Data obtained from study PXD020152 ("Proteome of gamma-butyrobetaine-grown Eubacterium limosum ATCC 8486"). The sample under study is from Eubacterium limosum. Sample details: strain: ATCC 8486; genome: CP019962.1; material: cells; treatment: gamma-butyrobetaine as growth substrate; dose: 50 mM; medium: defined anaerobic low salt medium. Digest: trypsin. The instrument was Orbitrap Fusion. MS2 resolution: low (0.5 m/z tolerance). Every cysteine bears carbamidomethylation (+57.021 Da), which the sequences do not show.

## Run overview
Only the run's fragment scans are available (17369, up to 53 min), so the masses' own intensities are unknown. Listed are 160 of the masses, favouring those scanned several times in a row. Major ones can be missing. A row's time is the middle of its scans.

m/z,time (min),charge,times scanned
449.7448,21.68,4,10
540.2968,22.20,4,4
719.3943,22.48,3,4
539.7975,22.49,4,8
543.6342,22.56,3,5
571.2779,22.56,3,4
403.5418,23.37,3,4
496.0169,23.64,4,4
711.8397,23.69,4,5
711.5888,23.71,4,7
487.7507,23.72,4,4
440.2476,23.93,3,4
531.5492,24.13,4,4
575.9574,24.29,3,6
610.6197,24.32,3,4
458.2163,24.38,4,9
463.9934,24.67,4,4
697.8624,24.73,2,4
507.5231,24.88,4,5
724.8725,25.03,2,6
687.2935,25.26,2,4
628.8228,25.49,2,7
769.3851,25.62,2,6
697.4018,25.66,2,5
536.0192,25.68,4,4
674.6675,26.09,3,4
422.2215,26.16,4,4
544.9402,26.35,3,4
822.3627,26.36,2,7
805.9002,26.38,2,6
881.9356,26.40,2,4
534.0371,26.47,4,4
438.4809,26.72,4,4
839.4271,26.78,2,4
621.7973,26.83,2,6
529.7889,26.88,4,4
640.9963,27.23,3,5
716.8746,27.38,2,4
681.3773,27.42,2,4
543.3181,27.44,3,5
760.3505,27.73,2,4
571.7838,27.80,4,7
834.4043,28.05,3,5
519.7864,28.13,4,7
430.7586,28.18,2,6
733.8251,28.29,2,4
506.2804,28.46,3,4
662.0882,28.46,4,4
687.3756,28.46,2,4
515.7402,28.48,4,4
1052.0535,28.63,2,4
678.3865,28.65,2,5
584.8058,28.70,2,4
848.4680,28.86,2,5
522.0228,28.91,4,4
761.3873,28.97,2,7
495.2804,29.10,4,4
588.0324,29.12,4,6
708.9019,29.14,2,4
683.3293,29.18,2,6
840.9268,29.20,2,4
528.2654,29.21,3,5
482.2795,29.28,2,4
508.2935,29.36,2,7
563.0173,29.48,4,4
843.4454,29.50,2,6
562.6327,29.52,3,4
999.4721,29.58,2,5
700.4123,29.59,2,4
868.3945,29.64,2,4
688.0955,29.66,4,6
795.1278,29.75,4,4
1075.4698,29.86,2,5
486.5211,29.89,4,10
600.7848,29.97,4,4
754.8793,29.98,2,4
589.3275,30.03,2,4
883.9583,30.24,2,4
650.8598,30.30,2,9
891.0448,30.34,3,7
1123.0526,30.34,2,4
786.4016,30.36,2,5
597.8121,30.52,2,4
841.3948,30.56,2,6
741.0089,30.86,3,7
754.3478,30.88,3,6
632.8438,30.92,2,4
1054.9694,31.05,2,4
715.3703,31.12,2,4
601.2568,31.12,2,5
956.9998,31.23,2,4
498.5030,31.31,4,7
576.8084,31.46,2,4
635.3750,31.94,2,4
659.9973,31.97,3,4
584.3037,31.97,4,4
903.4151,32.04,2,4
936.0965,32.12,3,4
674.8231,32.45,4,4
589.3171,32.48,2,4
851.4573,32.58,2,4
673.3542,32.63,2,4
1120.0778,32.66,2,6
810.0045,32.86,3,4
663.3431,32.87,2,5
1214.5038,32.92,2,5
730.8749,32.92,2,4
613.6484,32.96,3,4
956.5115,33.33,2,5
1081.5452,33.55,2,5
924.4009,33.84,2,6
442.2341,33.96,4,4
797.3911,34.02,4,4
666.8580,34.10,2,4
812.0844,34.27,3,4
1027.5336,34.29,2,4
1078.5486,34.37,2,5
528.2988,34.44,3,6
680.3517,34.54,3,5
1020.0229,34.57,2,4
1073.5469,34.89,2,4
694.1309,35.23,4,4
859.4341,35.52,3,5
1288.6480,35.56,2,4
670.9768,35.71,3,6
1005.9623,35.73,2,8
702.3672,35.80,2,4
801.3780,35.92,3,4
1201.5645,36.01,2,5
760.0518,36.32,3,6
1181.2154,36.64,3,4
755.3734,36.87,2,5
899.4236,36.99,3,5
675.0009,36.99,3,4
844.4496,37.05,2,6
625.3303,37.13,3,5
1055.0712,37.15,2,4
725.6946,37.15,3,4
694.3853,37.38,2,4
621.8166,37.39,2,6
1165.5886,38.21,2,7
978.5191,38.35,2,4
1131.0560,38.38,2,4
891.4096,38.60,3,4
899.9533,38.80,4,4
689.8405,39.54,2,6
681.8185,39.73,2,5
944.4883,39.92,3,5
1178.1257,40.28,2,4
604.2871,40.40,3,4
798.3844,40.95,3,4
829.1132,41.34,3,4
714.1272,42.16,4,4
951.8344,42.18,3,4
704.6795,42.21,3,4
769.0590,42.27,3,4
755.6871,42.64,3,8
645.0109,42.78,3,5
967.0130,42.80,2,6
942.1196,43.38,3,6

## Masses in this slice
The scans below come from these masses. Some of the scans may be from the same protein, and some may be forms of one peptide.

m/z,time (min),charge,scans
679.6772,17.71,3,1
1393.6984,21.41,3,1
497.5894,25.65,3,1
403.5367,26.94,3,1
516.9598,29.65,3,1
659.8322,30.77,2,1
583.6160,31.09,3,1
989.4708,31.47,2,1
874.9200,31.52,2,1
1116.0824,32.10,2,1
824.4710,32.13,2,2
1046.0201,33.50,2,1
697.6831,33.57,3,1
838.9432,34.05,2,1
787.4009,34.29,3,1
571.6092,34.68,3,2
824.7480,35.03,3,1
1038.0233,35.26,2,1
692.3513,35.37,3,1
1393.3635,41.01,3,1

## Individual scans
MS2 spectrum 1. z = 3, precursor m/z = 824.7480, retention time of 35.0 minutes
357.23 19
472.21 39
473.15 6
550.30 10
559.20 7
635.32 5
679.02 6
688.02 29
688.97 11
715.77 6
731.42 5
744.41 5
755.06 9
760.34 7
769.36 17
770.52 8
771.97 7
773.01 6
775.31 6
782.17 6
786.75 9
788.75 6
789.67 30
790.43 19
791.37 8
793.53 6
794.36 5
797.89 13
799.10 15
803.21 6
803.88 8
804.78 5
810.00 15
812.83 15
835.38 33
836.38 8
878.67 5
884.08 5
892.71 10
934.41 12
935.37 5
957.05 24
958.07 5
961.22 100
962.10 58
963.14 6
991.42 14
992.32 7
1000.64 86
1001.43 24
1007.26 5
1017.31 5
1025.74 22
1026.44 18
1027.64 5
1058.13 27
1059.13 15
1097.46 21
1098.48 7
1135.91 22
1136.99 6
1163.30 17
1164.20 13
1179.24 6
Annotation: 357.23 (y3), 472.21 (y4), 473.15 (y4+i), 559.20 (y5), 688.02 (b13^2), 760.34 (b14-H2O^2), 769.36 (b14^2), 786.75 (y21^3), 810.00 (b15-H2O^2), 835.38 (y7), 836.38 (y7+i), 892.71 (b16^2), 934.41 (y8), 935.37 (y8+i), 957.05 (b17^2), 991.42 (b18-H2O^2), 1000.64 (b18^2), 1058.13 (b19^2), 1097.46 (y9), 1098.48 (y9+i), 1163.30 (b21^2)
Candidate: LMTEGVKEWTGAAYVFESDPIK picked at isotope +1
Match probability: 80%

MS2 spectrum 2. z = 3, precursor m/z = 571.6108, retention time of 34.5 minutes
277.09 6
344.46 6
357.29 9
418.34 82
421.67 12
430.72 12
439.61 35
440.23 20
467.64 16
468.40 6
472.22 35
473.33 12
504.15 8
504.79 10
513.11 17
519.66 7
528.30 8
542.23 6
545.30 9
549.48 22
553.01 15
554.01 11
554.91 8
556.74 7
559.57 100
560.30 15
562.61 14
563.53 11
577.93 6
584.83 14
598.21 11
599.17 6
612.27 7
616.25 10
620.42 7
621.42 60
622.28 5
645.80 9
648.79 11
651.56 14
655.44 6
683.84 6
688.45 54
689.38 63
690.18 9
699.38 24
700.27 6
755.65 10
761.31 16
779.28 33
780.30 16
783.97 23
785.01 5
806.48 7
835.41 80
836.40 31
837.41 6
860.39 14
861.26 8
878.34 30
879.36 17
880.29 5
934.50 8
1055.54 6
Annotation: 357.29 (y3), 418.34 (y7^2), 430.72 (b8-H2O^2), 439.61 (b8^2), 467.64 (y8^2), 472.22 (y4), 473.33 (y4+i), 513.11 (b9^2), 542.23 (y5-NH3), 545.30 (b5), 549.48 (y9^2), 577.93 (b10^2), 584.83 (y10^2), 598.21 (b6-H2O), 616.25 (b6), 620.42 (y11^2), 621.42 (b11^2), 648.79 (y12^2), 688.45 (y6), 699.38 (y13^2), 761.31 (b7-H2O), 779.28 (b7), 780.30 (b7+i), 835.41 (y7), 836.40 (y7+i), 860.39 (b8-H2O), 861.26 (b8-H2O+i), 878.34 (b8), 879.36 (b8+i), 934.50 (y8)
Candidate: EWTGAAYVFESDPIK
Match probability: 99%

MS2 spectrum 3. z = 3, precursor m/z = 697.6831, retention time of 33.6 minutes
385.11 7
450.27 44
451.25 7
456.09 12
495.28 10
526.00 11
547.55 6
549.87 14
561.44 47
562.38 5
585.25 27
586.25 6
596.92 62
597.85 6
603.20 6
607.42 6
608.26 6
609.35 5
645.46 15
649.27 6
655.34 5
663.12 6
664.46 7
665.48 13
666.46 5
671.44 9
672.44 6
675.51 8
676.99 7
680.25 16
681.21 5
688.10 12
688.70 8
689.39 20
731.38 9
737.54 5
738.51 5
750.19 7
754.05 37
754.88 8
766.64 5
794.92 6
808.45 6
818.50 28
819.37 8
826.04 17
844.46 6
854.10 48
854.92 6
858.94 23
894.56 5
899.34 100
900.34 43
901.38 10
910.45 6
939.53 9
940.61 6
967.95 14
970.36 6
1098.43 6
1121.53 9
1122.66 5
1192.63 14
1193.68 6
Annotation: 385.11 (b4), 450.27 (y7^2), 456.09 (b5), 526.00 (b11^2), 549.87 (y10^2), 561.44 (b12^2), 585.25 (b6), 586.25 (b6+i), 596.92 (b13^2), 645.46 (b14^2), 655.34 (y5-H2O), 680.25 (b7-H2O), 681.21 (b7-H2O+i), 754.05 (y14^2), 818.50 (y15^2), 854.10 (y16^2), 894.56 (b9), 899.34 (y7), 900.34 (y7+i), 910.45 (y17^2), 967.95 (y18^2), 970.36 (y8), 1098.43 (y10), 1121.53 (b12), 1122.66 (b12+i), 1192.63 (b13), 1193.68 (b13+i)
Candidate: GVDIAELPVVGAAPEYM(+15.99)SEK
Match probability: 99%

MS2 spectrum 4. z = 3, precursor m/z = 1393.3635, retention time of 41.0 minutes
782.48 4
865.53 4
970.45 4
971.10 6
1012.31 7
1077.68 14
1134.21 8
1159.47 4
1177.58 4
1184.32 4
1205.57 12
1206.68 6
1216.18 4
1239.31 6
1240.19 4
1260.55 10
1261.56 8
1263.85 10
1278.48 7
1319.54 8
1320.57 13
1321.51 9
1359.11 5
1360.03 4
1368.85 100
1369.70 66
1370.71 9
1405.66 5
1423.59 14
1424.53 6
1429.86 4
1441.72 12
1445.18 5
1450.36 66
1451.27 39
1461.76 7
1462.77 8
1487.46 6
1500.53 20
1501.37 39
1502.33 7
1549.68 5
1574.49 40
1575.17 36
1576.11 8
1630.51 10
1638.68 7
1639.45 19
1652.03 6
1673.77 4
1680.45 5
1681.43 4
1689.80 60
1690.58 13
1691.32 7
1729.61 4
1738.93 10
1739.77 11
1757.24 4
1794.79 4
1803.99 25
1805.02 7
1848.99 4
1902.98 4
Annotation: 782.48 (b7-H2O), 970.45 (y18^2), 1077.68 (y20^2), 1134.21 (y21^2), 1177.58 (b10), 1205.57 (y11), 1206.68 (y11+i), 1260.55 (b11-H2O), 1261.56 (b11-H2O+i), 1263.85 (y23^2), 1278.48 (b11), 1319.54 (y12), 1320.57 (y24^2), 1368.85 (y25^2), 1423.59 (b12-H2O), 1424.53 (b12-H2O+i), 1429.86 (b25^2), 1441.72 (b12), 1450.36 (y26^2), 1461.76 (y14), 1462.77 (y14+i), 1500.53 (y27^2), 1574.49 (y28^2), 1680.45 (y30-H2O^2), 1689.80 (y30^2), 1738.93 (y31^2)
Candidate: TLDEIEVTEFTYPLCVIDVHNQVAANPDYALSIADIK picked at isotope +1
Match probability: 85%

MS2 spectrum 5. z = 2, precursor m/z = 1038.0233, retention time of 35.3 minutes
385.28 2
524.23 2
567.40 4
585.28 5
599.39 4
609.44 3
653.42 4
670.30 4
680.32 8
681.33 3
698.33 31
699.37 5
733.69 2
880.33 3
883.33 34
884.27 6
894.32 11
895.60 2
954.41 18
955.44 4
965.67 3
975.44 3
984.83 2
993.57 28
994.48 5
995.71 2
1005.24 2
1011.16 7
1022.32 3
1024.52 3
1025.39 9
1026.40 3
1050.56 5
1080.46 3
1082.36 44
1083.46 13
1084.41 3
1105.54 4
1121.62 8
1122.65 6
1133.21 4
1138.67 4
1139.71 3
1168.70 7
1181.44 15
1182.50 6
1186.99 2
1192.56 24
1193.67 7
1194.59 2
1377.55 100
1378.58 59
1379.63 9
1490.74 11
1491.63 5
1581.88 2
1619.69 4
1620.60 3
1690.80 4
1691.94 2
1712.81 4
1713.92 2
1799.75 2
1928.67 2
Compared with scan 3, the neutral mass is about 16.00 Da lighter. Shared peaks include that scan's b4, b6, b9, b12 and b13. Moved by the same mass: that scan's y7 to 883.33, y8 to 954.41, y10 to 1082.36.
Annotation: 385.28 (b4), 585.28 (b6), 670.30 (a7), 680.32 (b7-H2O), 698.33 (b7), 699.37 (b7+i), 883.33 (y7), 884.27 (y7+i), 894.32 (b9), 954.41 (y8), 955.44 (y8+i), 975.44 (b10-H2O), 993.57 (b10), 994.48 (b10+i), 1025.39 (y9), 1026.40 (y9+i), 1050.56 (b11), 1082.36 (y10), 1083.46 (y10+i), 1121.62 (b12), 1122.65 (b12+i), 1181.44 (y11), 1182.50 (y11+i), 1192.56 (b13), 1193.67 (b13+i), 1377.55 (y13), 1378.58 (y13+i), 1490.74 (y14), 1491.63 (y14+i), 1581.88 (b16), 1619.69 (y15), 1620.60 (y15+i), 1690.80 (y16), 1691.94 (y16+i), 1712.81 (b17), 1713.92 (b17+i), 1799.75 (b18)
Candidate: GVDIAELPVVGAAPEYMSEK
Match probability: 99%

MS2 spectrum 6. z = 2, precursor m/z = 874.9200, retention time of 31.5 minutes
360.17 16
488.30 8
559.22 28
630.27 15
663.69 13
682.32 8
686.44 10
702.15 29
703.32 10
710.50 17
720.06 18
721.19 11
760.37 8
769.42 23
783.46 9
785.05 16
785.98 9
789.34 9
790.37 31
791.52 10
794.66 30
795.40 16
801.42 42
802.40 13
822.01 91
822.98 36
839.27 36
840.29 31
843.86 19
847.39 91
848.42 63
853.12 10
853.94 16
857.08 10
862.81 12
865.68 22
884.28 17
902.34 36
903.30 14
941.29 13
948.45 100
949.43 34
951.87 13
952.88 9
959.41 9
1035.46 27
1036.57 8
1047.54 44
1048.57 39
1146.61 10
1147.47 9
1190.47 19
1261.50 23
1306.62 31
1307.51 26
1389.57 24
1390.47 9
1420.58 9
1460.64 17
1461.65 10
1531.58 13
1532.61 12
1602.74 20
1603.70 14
Annotation: 360.17 (y4), 488.30 (y5), 559.22 (y6), 630.27 (y7), 702.15 (b6), 703.32 (b6+i), 710.50 (y14^2), 790.37 (y8), 791.52 (y8+i), 801.42 (b7), 802.40 (b7+i), 847.39 (y9), 848.42 (y9+i), 902.34 (b8), 903.30 (b8+i), 948.45 (y10), 949.43 (y10+i), 959.41 (b9), 1047.54 (y11), 1146.61 (y12), 1190.47 (b11), 1261.50 (b12), 1306.62 (y13), 1307.51 (y13+i), 1389.57 (b13), 1390.47 (b13+i), 1460.64 (b14), 1461.65 (b14+i), 1531.58 (b15), 1532.61 (b15+i), 1602.74 (b16), 1603.70 (b16+i)
Candidate: N(+0.98)DVICVVTGCAAQAAAK
Match probability: 95%

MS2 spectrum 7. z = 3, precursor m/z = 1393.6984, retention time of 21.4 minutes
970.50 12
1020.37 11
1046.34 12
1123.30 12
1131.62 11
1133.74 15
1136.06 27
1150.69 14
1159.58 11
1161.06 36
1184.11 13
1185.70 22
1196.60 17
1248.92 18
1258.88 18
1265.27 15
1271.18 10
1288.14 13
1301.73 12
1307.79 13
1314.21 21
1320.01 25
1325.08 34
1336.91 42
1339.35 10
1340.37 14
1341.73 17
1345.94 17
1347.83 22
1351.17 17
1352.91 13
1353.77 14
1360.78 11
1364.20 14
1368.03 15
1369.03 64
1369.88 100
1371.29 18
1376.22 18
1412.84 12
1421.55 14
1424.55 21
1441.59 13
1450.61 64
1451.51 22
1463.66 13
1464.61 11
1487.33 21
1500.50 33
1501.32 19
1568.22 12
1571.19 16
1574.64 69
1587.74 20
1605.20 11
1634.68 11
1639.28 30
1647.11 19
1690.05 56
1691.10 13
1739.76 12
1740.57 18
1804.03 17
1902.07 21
Annotation: 1159.58 (b10-H2O), 1184.11 (y22^2), 1369.03 (y25^2), 1441.59 (b12), 1450.61 (y26^2), 1487.33 (b26^2), 1574.64 (y28^2), 1639.28 (y29^2), 1690.05 (y30^2), 1739.76 (y31^2), 1804.03 (y17 or y32^2)
Candidate: TLDEIEVTEFTYPLCVIDVHN(+0.98)QVAANPDYALSIADIK picked at isotope +1
Match probability: 75%
Close rivals: TLDEIEVTEFTYPLCVIDVHNQVAANPDYALSIADIK picked at isotope +2 (prob. 5%)

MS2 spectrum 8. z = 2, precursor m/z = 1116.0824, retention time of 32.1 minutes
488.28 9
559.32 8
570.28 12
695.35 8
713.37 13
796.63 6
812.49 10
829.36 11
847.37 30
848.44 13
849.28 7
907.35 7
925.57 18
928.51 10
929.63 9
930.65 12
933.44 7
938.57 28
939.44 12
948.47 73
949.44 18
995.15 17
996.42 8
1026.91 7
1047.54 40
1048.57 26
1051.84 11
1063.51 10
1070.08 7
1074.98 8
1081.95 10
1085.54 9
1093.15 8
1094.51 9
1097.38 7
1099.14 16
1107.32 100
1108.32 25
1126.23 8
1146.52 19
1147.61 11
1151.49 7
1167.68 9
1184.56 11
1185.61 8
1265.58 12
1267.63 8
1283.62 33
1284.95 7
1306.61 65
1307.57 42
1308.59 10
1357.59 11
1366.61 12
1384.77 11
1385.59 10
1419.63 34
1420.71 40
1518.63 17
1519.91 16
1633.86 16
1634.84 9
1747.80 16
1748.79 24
Compared with scan 6, this peptide measures about 482.32 Da heavier. Recurring here: that scan's y5, y6, y9, y10, y11, y12 and y13. Shifted by that mass: that scan's b6 to 1184.56 (b10 here), b7 to 1283.62 (b11 here), b8 to 1384.77 (b12 here).
Annotation: 488.28 (y5), 559.32 (y6), 570.28 (a5), 695.35 (b6-H2O), 713.37 (b6), 812.49 (b7), 829.36 (y9-H2O), 847.37 (y9), 848.44 (y9+i), 925.57 (b8), 938.57 (y18^2), 948.47 (y10), 949.44 (y10+i), 995.15 (y19^2), 1047.54 (y11), 1048.57 (y11+i), 1085.54 (b9), 1107.32 (precursor-H2O^2), 1146.52 (y12), 1147.61 (y12+i), 1167.68 (b10-NH3), 1184.56 (b10), 1185.61 (b10+i), 1265.58 (b11-H2O), 1283.62 (b11), 1306.61 (y13), 1307.57 (y13+i), 1384.77 (b12), 1385.59 (b12+i), 1419.63 (y14), 1518.63 (y15), 1633.86 (y16), 1634.84 (y16+i), 1747.80 (y17)
Candidate: ELIKNDVICVVTGCAAQAAAK
Match probability: 99%

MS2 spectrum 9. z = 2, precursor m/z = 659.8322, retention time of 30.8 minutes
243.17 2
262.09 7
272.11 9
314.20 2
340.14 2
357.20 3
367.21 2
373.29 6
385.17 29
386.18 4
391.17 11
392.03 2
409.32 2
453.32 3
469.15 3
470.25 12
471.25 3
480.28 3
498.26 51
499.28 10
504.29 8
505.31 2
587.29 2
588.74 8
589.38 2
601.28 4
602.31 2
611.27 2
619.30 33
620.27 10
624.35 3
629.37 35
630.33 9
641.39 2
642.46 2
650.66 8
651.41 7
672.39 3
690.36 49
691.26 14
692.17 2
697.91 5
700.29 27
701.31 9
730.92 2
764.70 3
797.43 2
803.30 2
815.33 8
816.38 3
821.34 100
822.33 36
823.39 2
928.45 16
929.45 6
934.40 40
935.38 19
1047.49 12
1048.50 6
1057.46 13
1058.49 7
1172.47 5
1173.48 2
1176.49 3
Annotation: 262.09 (y2), 272.11 (b3), 357.20 (a4), 367.21 (b4-H2O), 385.17 (b4), 386.18 (b4+i), 391.17 (y3), 392.03 (y3+i), 470.25 (a5), 480.28 (b5-H2O), 498.26 (b5), 499.28 (b5+i), 504.29 (y4), 505.31 (y4+i), 588.74 (y10^2), 611.27 (b6-H2O), 619.30 (y5), 620.27 (y5+i), 624.35 (y11^2), 629.37 (b6), 630.33 (b6+i), 690.36 (y6), 691.26 (y6+i), 700.29 (b7), 701.31 (b7+i), 797.43 (b8-H2O), 803.30 (y7-H2O), 815.33 (b8), 816.38 (b8+i), 821.34 (y7), 822.33 (y7+i), 928.45 (b9), 929.45 (b9+i), 934.40 (y8), 935.38 (y8+i), 1047.49 (y9), 1048.50 (y9+i), 1057.46 (b10), 1058.49 (b10+i), 1172.47 (b11), 1173.48 (b11+i), 1176.49 (y10)
Candidate: AAELIMADIEDK
Match probability: 99%

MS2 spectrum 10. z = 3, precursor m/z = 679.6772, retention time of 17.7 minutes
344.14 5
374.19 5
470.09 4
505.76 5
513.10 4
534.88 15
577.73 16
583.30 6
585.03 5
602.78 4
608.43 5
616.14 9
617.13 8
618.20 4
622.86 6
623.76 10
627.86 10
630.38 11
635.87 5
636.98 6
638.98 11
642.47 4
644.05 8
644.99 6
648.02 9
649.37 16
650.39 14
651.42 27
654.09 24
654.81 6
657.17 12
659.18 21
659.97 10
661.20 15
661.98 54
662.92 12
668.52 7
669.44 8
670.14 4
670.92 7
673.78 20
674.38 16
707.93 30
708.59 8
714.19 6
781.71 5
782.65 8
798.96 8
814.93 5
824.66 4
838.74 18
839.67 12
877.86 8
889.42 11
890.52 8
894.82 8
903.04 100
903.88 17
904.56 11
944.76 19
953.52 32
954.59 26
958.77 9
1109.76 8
Annotation: 344.14 (b3-H2O), 577.73 (y11^2), 651.42 (y12^2), 673.78 (precursor-H2O^3), 707.93 (y13^2), 838.74 (y15^2), 903.04 (y16^2), 953.52 (y17^2)
Candidate: MTENFIFSGHDTVVLAQK
Match probability: 99%

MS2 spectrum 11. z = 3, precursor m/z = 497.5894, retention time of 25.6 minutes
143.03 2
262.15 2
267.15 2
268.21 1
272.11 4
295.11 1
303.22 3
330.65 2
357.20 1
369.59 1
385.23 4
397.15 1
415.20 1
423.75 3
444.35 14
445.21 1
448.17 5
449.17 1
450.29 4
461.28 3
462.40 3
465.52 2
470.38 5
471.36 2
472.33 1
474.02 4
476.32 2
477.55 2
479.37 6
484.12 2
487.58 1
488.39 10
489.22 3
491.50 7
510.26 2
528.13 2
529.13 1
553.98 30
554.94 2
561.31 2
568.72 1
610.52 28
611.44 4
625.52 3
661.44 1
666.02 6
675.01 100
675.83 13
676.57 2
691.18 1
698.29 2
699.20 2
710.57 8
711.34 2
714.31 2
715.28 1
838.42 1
Against scan 9, the neutral mass is about 172.10 Da heavier. Recurring here: that scan's b3 and b4. Moved by the same mass, divided by the ion's charge: scan 9's y10^2 to 675.01 (y11^2 here), y11^2 to 710.57 (y12^2 here).
Annotation: 272.11 (b3), 303.22 (y2), 330.65 (y5^2), 385.23 (b4), 423.75 (y7^2), 444.35 (y11-H2O^3), 488.39 (y8-H2O^2), 553.98 (y9^2), 610.52 (y10^2), 675.01 (y11^2), 710.57 (y12^2)
Candidate: AAELIM(+15.99)ADIEDKR
Match probability: 99%

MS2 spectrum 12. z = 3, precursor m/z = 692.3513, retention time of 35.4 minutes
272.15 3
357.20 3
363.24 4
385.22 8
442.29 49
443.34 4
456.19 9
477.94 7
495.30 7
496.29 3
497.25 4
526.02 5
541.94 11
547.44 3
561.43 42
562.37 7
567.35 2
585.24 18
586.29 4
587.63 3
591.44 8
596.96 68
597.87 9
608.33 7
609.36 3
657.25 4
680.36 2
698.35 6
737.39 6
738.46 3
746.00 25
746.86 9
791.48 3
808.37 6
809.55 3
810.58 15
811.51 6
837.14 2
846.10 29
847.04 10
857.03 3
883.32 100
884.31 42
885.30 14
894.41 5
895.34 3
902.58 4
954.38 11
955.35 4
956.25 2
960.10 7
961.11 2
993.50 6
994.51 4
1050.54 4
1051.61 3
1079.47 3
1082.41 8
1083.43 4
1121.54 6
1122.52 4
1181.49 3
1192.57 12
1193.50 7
The same neutral mass as scan 5, in a different charge state and at about the same time. Shared peaks include that scan's b10, b11, b12, b13, y7, y8, y10 and y11.
Annotation: 272.15 (b3), 357.20 (a4), 363.24 (y3), 385.22 (b4), 442.29 (y7^2), 456.19 (b5), 497.25 (b10^2), 541.94 (y10^2), 561.43 (b12^2), 585.24 (b6), 586.29 (b6+i), 591.44 (y11^2), 596.96 (b13^2), 657.25 (y5), 698.35 (b7), 746.00 (y14^2), 791.48 (b16^2), 810.58 (y15^2), 846.10 (y16^2), 857.03 (b17^2), 883.32 (y7), 884.31 (y7+i), 894.41 (b9), 895.34 (b9+i), 902.58 (y17^2), 954.38 (y8), 955.35 (y8+i), 960.10 (y18^2), 993.50 (b10), 994.51 (b10+i), 1050.54 (b11), 1051.61 (b11+i), 1082.41 (y10), 1083.43 (y10+i), 1121.54 (b12), 1122.52 (b12+i), 1181.49 (y11), 1192.57 (b13), 1193.50 (b13+i)
Candidate: GVDIAELPVVGAAPEYMSEK
Match probability: 99%

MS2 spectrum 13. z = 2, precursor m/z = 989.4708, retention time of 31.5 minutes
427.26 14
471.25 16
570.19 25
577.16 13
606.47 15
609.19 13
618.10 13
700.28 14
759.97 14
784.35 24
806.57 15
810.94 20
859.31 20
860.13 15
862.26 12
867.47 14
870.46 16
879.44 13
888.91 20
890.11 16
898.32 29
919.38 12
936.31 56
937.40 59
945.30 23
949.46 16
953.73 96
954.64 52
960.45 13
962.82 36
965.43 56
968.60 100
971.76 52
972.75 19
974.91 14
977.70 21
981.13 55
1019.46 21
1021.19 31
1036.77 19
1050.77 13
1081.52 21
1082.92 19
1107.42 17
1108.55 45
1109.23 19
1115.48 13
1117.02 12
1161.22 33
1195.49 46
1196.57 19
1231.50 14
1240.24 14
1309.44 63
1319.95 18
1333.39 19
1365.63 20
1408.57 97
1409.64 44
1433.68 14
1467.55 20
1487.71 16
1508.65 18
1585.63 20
Annotation: 471.25 (b4), 570.19 (b5), 609.19 (y5), 810.94 (y14^2), 870.46 (b8), 898.32 (y7), 949.46 (b9-H2O), 1108.55 (y9), 1195.49 (y10), 1196.57 (y10+i), 1309.44 (y11), 1408.57 (y12), 1409.64 (y12+i), 1585.63 (b14)
Candidate: DQNLVVNSPIECSEFAR
Match probability: 99%

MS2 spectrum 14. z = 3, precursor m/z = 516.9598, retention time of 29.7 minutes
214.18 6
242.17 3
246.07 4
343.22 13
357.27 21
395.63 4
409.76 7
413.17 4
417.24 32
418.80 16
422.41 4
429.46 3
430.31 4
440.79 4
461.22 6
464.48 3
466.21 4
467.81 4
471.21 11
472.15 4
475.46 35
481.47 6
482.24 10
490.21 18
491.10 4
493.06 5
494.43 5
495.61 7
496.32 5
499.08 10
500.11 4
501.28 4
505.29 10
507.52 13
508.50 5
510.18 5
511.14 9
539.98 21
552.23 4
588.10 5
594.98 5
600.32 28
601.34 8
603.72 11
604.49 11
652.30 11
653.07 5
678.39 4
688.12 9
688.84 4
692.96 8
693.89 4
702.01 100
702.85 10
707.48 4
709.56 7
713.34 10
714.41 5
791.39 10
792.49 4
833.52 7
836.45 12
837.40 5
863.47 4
Annotation: 246.07 (y2), 343.22 (y3), 357.27 (y6^2), 418.80 (b7^2), 471.21 (y4), 472.15 (y4+i), 475.46 (b8^2), 511.14 (precursor-H2O^3), 539.98 (b9^2), 600.32 (y5), 601.34 (y5+i), 603.72 (b10^2), 652.30 (b11^2), 702.01 (b12^2), 707.48 (b6), 713.34 (y6), 714.41 (y6+i), 836.45 (b7), 837.40 (b7+i)
Candidate: LHLLTEELEQPVK
Match probability: 99%

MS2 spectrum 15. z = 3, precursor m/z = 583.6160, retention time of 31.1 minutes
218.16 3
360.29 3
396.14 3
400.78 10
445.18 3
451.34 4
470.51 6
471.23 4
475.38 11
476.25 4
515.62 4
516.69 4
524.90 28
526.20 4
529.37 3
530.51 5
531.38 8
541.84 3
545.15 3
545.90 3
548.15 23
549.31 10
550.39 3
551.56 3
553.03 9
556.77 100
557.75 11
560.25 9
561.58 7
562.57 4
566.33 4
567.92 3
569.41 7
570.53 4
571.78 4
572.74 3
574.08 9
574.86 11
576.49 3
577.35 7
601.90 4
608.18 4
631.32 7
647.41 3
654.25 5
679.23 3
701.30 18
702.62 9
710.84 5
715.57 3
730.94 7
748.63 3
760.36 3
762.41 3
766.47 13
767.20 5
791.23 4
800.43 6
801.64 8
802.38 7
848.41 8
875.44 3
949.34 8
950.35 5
Annotation: 218.16 (y2), 360.29 (y4), 396.14 (y8^2), 400.78 (b7^2), 475.38 (y10^2), 524.90 (y11^2), 560.25 (y6), 574.08 (y12^2), 631.32 (y7), 654.25 (y13^2), 701.30 (b6), 710.84 (y14^2), 760.36 (y15^2), 766.47 (b15^2), 800.43 (b7), 848.41 (y9), 949.34 (y10), 950.35 (y10+i)
Candidate: NDVICVVTGCAAQ(+0.98)AAAK
Match probability: 95%

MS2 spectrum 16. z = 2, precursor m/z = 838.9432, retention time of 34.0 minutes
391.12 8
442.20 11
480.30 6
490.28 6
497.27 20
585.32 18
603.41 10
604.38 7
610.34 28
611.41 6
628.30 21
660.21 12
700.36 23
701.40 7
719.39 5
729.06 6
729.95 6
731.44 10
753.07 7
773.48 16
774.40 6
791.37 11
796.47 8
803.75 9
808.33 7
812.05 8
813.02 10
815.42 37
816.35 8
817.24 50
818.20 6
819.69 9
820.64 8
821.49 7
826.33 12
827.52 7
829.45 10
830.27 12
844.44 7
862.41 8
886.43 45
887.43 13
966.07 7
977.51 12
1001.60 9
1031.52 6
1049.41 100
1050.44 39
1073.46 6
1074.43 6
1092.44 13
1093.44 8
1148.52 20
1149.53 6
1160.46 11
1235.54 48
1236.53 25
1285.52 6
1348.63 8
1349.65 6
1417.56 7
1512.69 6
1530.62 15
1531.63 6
Annotation: 442.20 (b5), 585.32 (y5), 610.34 (b7-H2O), 611.41 (b7-H2O+i), 628.30 (b7), 700.36 (y6), 701.40 (y6+i), 731.44 (y13^2), 791.37 (b8), 815.42 (y7), 816.35 (y7+i), 844.44 (b9-H2O), 862.41 (b9), 886.43 (y8), 887.43 (y8+i), 977.51 (b10), 1031.52 (y9-H2O), 1049.41 (y9), 1050.44 (y9+i), 1092.44 (b11), 1093.44 (b11+i), 1148.52 (y10), 1149.53 (y10+i), 1235.54 (y11), 1236.53 (y11+i), 1348.63 (y12), 1349.65 (y12+i), 1417.56 (b14), 1512.69 (b15-H2O), 1530.62 (b15), 1531.63 (b15+i)
Candidate: GSALISVYADDPDLLK
Match probability: 99%

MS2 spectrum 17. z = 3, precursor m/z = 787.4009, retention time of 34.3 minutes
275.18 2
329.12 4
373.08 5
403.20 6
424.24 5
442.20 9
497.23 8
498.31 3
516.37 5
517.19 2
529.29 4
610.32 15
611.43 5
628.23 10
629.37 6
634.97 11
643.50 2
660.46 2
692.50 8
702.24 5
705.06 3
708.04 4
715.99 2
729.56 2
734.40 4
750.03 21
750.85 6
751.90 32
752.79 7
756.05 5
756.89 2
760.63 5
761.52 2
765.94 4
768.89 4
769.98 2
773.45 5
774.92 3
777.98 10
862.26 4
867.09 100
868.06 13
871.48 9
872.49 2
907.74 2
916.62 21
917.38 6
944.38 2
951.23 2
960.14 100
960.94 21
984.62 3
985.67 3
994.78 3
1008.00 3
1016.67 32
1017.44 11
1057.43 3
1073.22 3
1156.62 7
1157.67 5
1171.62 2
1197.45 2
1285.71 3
Against scan 16, the neutral mass is about 683.31 Da heavier. The peaks in common include scan 16's b5 and b7. Shifted by that mass, divided by the ion's charge: that scan's y13^2 to 1073.22 (y19^2 here).
Annotation: 329.12 (b4), 373.08 (y3), 424.24 (b5-H2O), 442.20 (b5), 529.29 (b6), 610.32 (b7-H2O), 611.43 (b7-H2O+i), 628.23 (b7), 634.97 (y11^2), 692.50 (y12^2), 702.24 (y6), 750.03 (y13^2), 765.94 (b15^2), 773.45 (b8-H2O), 867.09 (y15^2), 916.62 (y16^2), 960.14 (y17^2), 1016.67 (y18^2), 1073.22 (y19^2)
Candidate: GSALISVYADDPDLLKDVDPEK
Match probability: 99%

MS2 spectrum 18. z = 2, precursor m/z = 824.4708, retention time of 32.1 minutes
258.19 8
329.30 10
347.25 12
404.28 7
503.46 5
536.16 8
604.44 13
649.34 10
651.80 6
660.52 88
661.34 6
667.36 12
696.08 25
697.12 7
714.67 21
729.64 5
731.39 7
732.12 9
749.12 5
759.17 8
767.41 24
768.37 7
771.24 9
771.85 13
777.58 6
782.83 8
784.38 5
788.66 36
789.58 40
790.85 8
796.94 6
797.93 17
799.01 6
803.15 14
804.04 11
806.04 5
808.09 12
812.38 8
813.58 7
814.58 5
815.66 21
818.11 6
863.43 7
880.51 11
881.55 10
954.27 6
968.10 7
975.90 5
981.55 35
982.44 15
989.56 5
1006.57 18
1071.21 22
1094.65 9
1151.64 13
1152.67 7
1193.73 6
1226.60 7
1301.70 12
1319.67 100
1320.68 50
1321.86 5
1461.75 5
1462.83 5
Annotation: 258.19 (b3), 329.30 (b4 or y3-H2O), 347.25 (y3), 404.28 (y4), 503.46 (y5), 536.16 (b7-H2O), 604.44 (y6), 649.34 (b8-H2O), 660.52 (y13^2), 667.36 (b8), 696.08 (y14^2), 731.39 (y15^2), 767.41 (y7), 768.37 (b9), 815.66 (precursor-H2O^2), 880.51 (y8), 881.55 (b10), 981.55 (y9), 982.44 (y9+i), 1094.65 (y10), 1151.64 (y11), 1152.67 (y11+i), 1226.60 (b13-H2O), 1301.70 (b14), 1319.67 (y13), 1320.68 (y13+i), 1461.75 (y15), 1462.83 (y15+i)
Candidate: SVAAPAGITLYTVGTVK
Match probability: 99%

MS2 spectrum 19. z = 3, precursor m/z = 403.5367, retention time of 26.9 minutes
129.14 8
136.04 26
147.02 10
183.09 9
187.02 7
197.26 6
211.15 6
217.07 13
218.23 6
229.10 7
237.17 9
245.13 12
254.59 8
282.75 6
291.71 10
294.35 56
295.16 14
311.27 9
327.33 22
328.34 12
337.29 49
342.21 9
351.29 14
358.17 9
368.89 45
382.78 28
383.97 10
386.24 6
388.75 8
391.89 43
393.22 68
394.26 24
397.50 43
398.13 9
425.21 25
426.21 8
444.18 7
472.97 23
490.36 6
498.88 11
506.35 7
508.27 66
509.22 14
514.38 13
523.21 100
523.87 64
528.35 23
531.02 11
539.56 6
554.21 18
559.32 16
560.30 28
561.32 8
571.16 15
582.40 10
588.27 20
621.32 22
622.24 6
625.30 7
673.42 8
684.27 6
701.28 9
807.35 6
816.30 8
Annotation: 136.04 (immonium Y), 147.02 (y1), 197.26 (y3^2), 237.17 (b4^2 or a2), 254.59 (y4^2), 294.35 (y2 or b5^2), 311.27 (y5^2), 342.21 (b6-H2O^2), 351.29 (b6^2), 368.89 (y6^2), 393.22 (y3), 394.26 (y3+i), 397.50 (precursor-H2O^3), 472.97 (y8^2), 508.27 (y4), 509.22 (y4+i), 523.21 (y9^2), 588.27 (b5), 621.32 (y5), 622.24 (y5+i), 701.28 (b6), 807.35 (y7), 816.30 (b7)
Candidate: YTHADLDVFK
Match probability: 99%

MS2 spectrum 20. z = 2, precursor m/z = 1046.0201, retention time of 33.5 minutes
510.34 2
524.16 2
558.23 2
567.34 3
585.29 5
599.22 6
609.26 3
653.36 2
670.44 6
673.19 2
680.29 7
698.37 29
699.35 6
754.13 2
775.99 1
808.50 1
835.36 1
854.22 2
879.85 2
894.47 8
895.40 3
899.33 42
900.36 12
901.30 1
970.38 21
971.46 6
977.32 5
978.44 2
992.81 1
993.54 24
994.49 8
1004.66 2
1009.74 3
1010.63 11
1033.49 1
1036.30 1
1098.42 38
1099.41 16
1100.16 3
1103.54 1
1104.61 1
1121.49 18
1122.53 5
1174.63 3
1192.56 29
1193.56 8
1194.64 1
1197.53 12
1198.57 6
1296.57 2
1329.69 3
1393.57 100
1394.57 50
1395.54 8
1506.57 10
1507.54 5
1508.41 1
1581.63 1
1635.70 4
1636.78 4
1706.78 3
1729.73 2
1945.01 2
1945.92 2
Same neutral mass as scan 3, at another charge and at about the same time. Shared peaks include scan 3's b6, b9, b12, b13, y7, y8, y10 and y14^2.
Annotation: 567.34 (b6-H2O), 585.29 (b6), 599.22 (y11^2), 670.44 (a7), 673.19 (y5), 680.29 (b7-H2O), 698.37 (b7), 699.35 (b7+i), 754.13 (y14^2), 894.47 (b9), 895.40 (b9+i), 899.33 (y7), 900.36 (y7+i), 970.38 (y8), 971.46 (y8+i), 993.54 (b10), 994.49 (b10+i), 1098.42 (y10), 1099.41 (y10+i), 1103.54 (b12-H2O), 1121.49 (b12), 1122.53 (b12+i), 1174.63 (b13-H2O), 1192.56 (b13), 1193.56 (b13+i), 1197.53 (y11), 1198.57 (y11+i), 1296.57 (y12), 1393.57 (y13), 1394.57 (y13+i), 1506.57 (y14), 1507.54 (y14+i), 1635.70 (y15), 1636.78 (y15+i), 1706.78 (y16), 1945.01 (b19), 1945.92 (b19+i)
Candidate: GVDIAELPVVGAAPEYM(+15.99)SEK
Match probability: 99%

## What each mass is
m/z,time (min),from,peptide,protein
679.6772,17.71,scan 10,MTENFIFSGHDTVVLAQK,lysA
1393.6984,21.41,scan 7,TLDEIEVTEFTYPLCVIDVHN(+0.98)QVAANPDYALSIADIK picked at isotope +1 (uncertain),"Cyclase (A0AAC9QWL1), if the peptide is right"
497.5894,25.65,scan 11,AAELIM(+15.99)ADIEDKR,cooS
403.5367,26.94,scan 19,YTHADLDVFK,Aminopeptidase (A0ABT5UQI1)
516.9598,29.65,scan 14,LHLLTEELEQPVK,lysA
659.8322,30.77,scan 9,AAELIMADIEDK,cooS
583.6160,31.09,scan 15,NDVICVVTGCAAQ(+0.98)AAAK,cooS
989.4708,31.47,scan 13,DQNLVVNSPIECSEFAR,Aminopeptidase (A0ABT5UQI1)
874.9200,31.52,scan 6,N(+0.98)DVICVVTGCAAQAAAK,cooS
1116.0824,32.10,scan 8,ELIKNDVICVVTGCAAQAAAK,cooS
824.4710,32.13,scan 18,SVAAPAGITLYTVGTVK,lysA
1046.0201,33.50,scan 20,GVDIAELPVVGAAPEYM(+15.99)SEK,cooS
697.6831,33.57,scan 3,GVDIAELPVVGAAPEYM(+15.99)SEK,cooS
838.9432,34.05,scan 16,GSALISVYADDPDLLK,Aminopeptidase (A0ABT5UQI1)
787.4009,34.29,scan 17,GSALISVYADDPDLLKDVDPEK,Aminopeptidase (A0ABT5UQI1)
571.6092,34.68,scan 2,EWTGAAYVFESDPIK,cooS
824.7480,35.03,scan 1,LMTEGVKEWTGAAYVFESDPIK picked at isotope +1 (uncertain),"cooS, if the peptide is right"
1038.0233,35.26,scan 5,GVDIAELPVVGAAPEYMSEK,cooS
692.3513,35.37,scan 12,GVDIAELPVVGAAPEYMSEK,cooS
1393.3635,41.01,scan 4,TLDEIEVTEFTYPLCVIDVHNQVAANPDYALSIADIK picked at isotope +1,Cyclase (A0AAC9QWL1)

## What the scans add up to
- Scans 2, 3, 5, 6, 8, 9, 11, 12, 15 and 20: 6 peptides of Carbon monoxide dehydrogenase (cooS, A0AAC9W304). These scans cover residues 469-489, 541-560 and 599-626 of its 631 residues. Scan 1 may belong here too.
- Scans 10, 14 and 18: 3 peptides of Diaminopimelate decarboxylase (lysA, A0AAC9QXV5). These scans cover residues 1-18, 129-141 and 281-297 of its 425 residues.
- Scans 13, 16, 17 and 19: 4 peptides of Aminopeptidase (PTZ04_13020, A0ABT5UQI1). These scans cover residues 23-39, 67-76 and 93-114 of its 409 residues.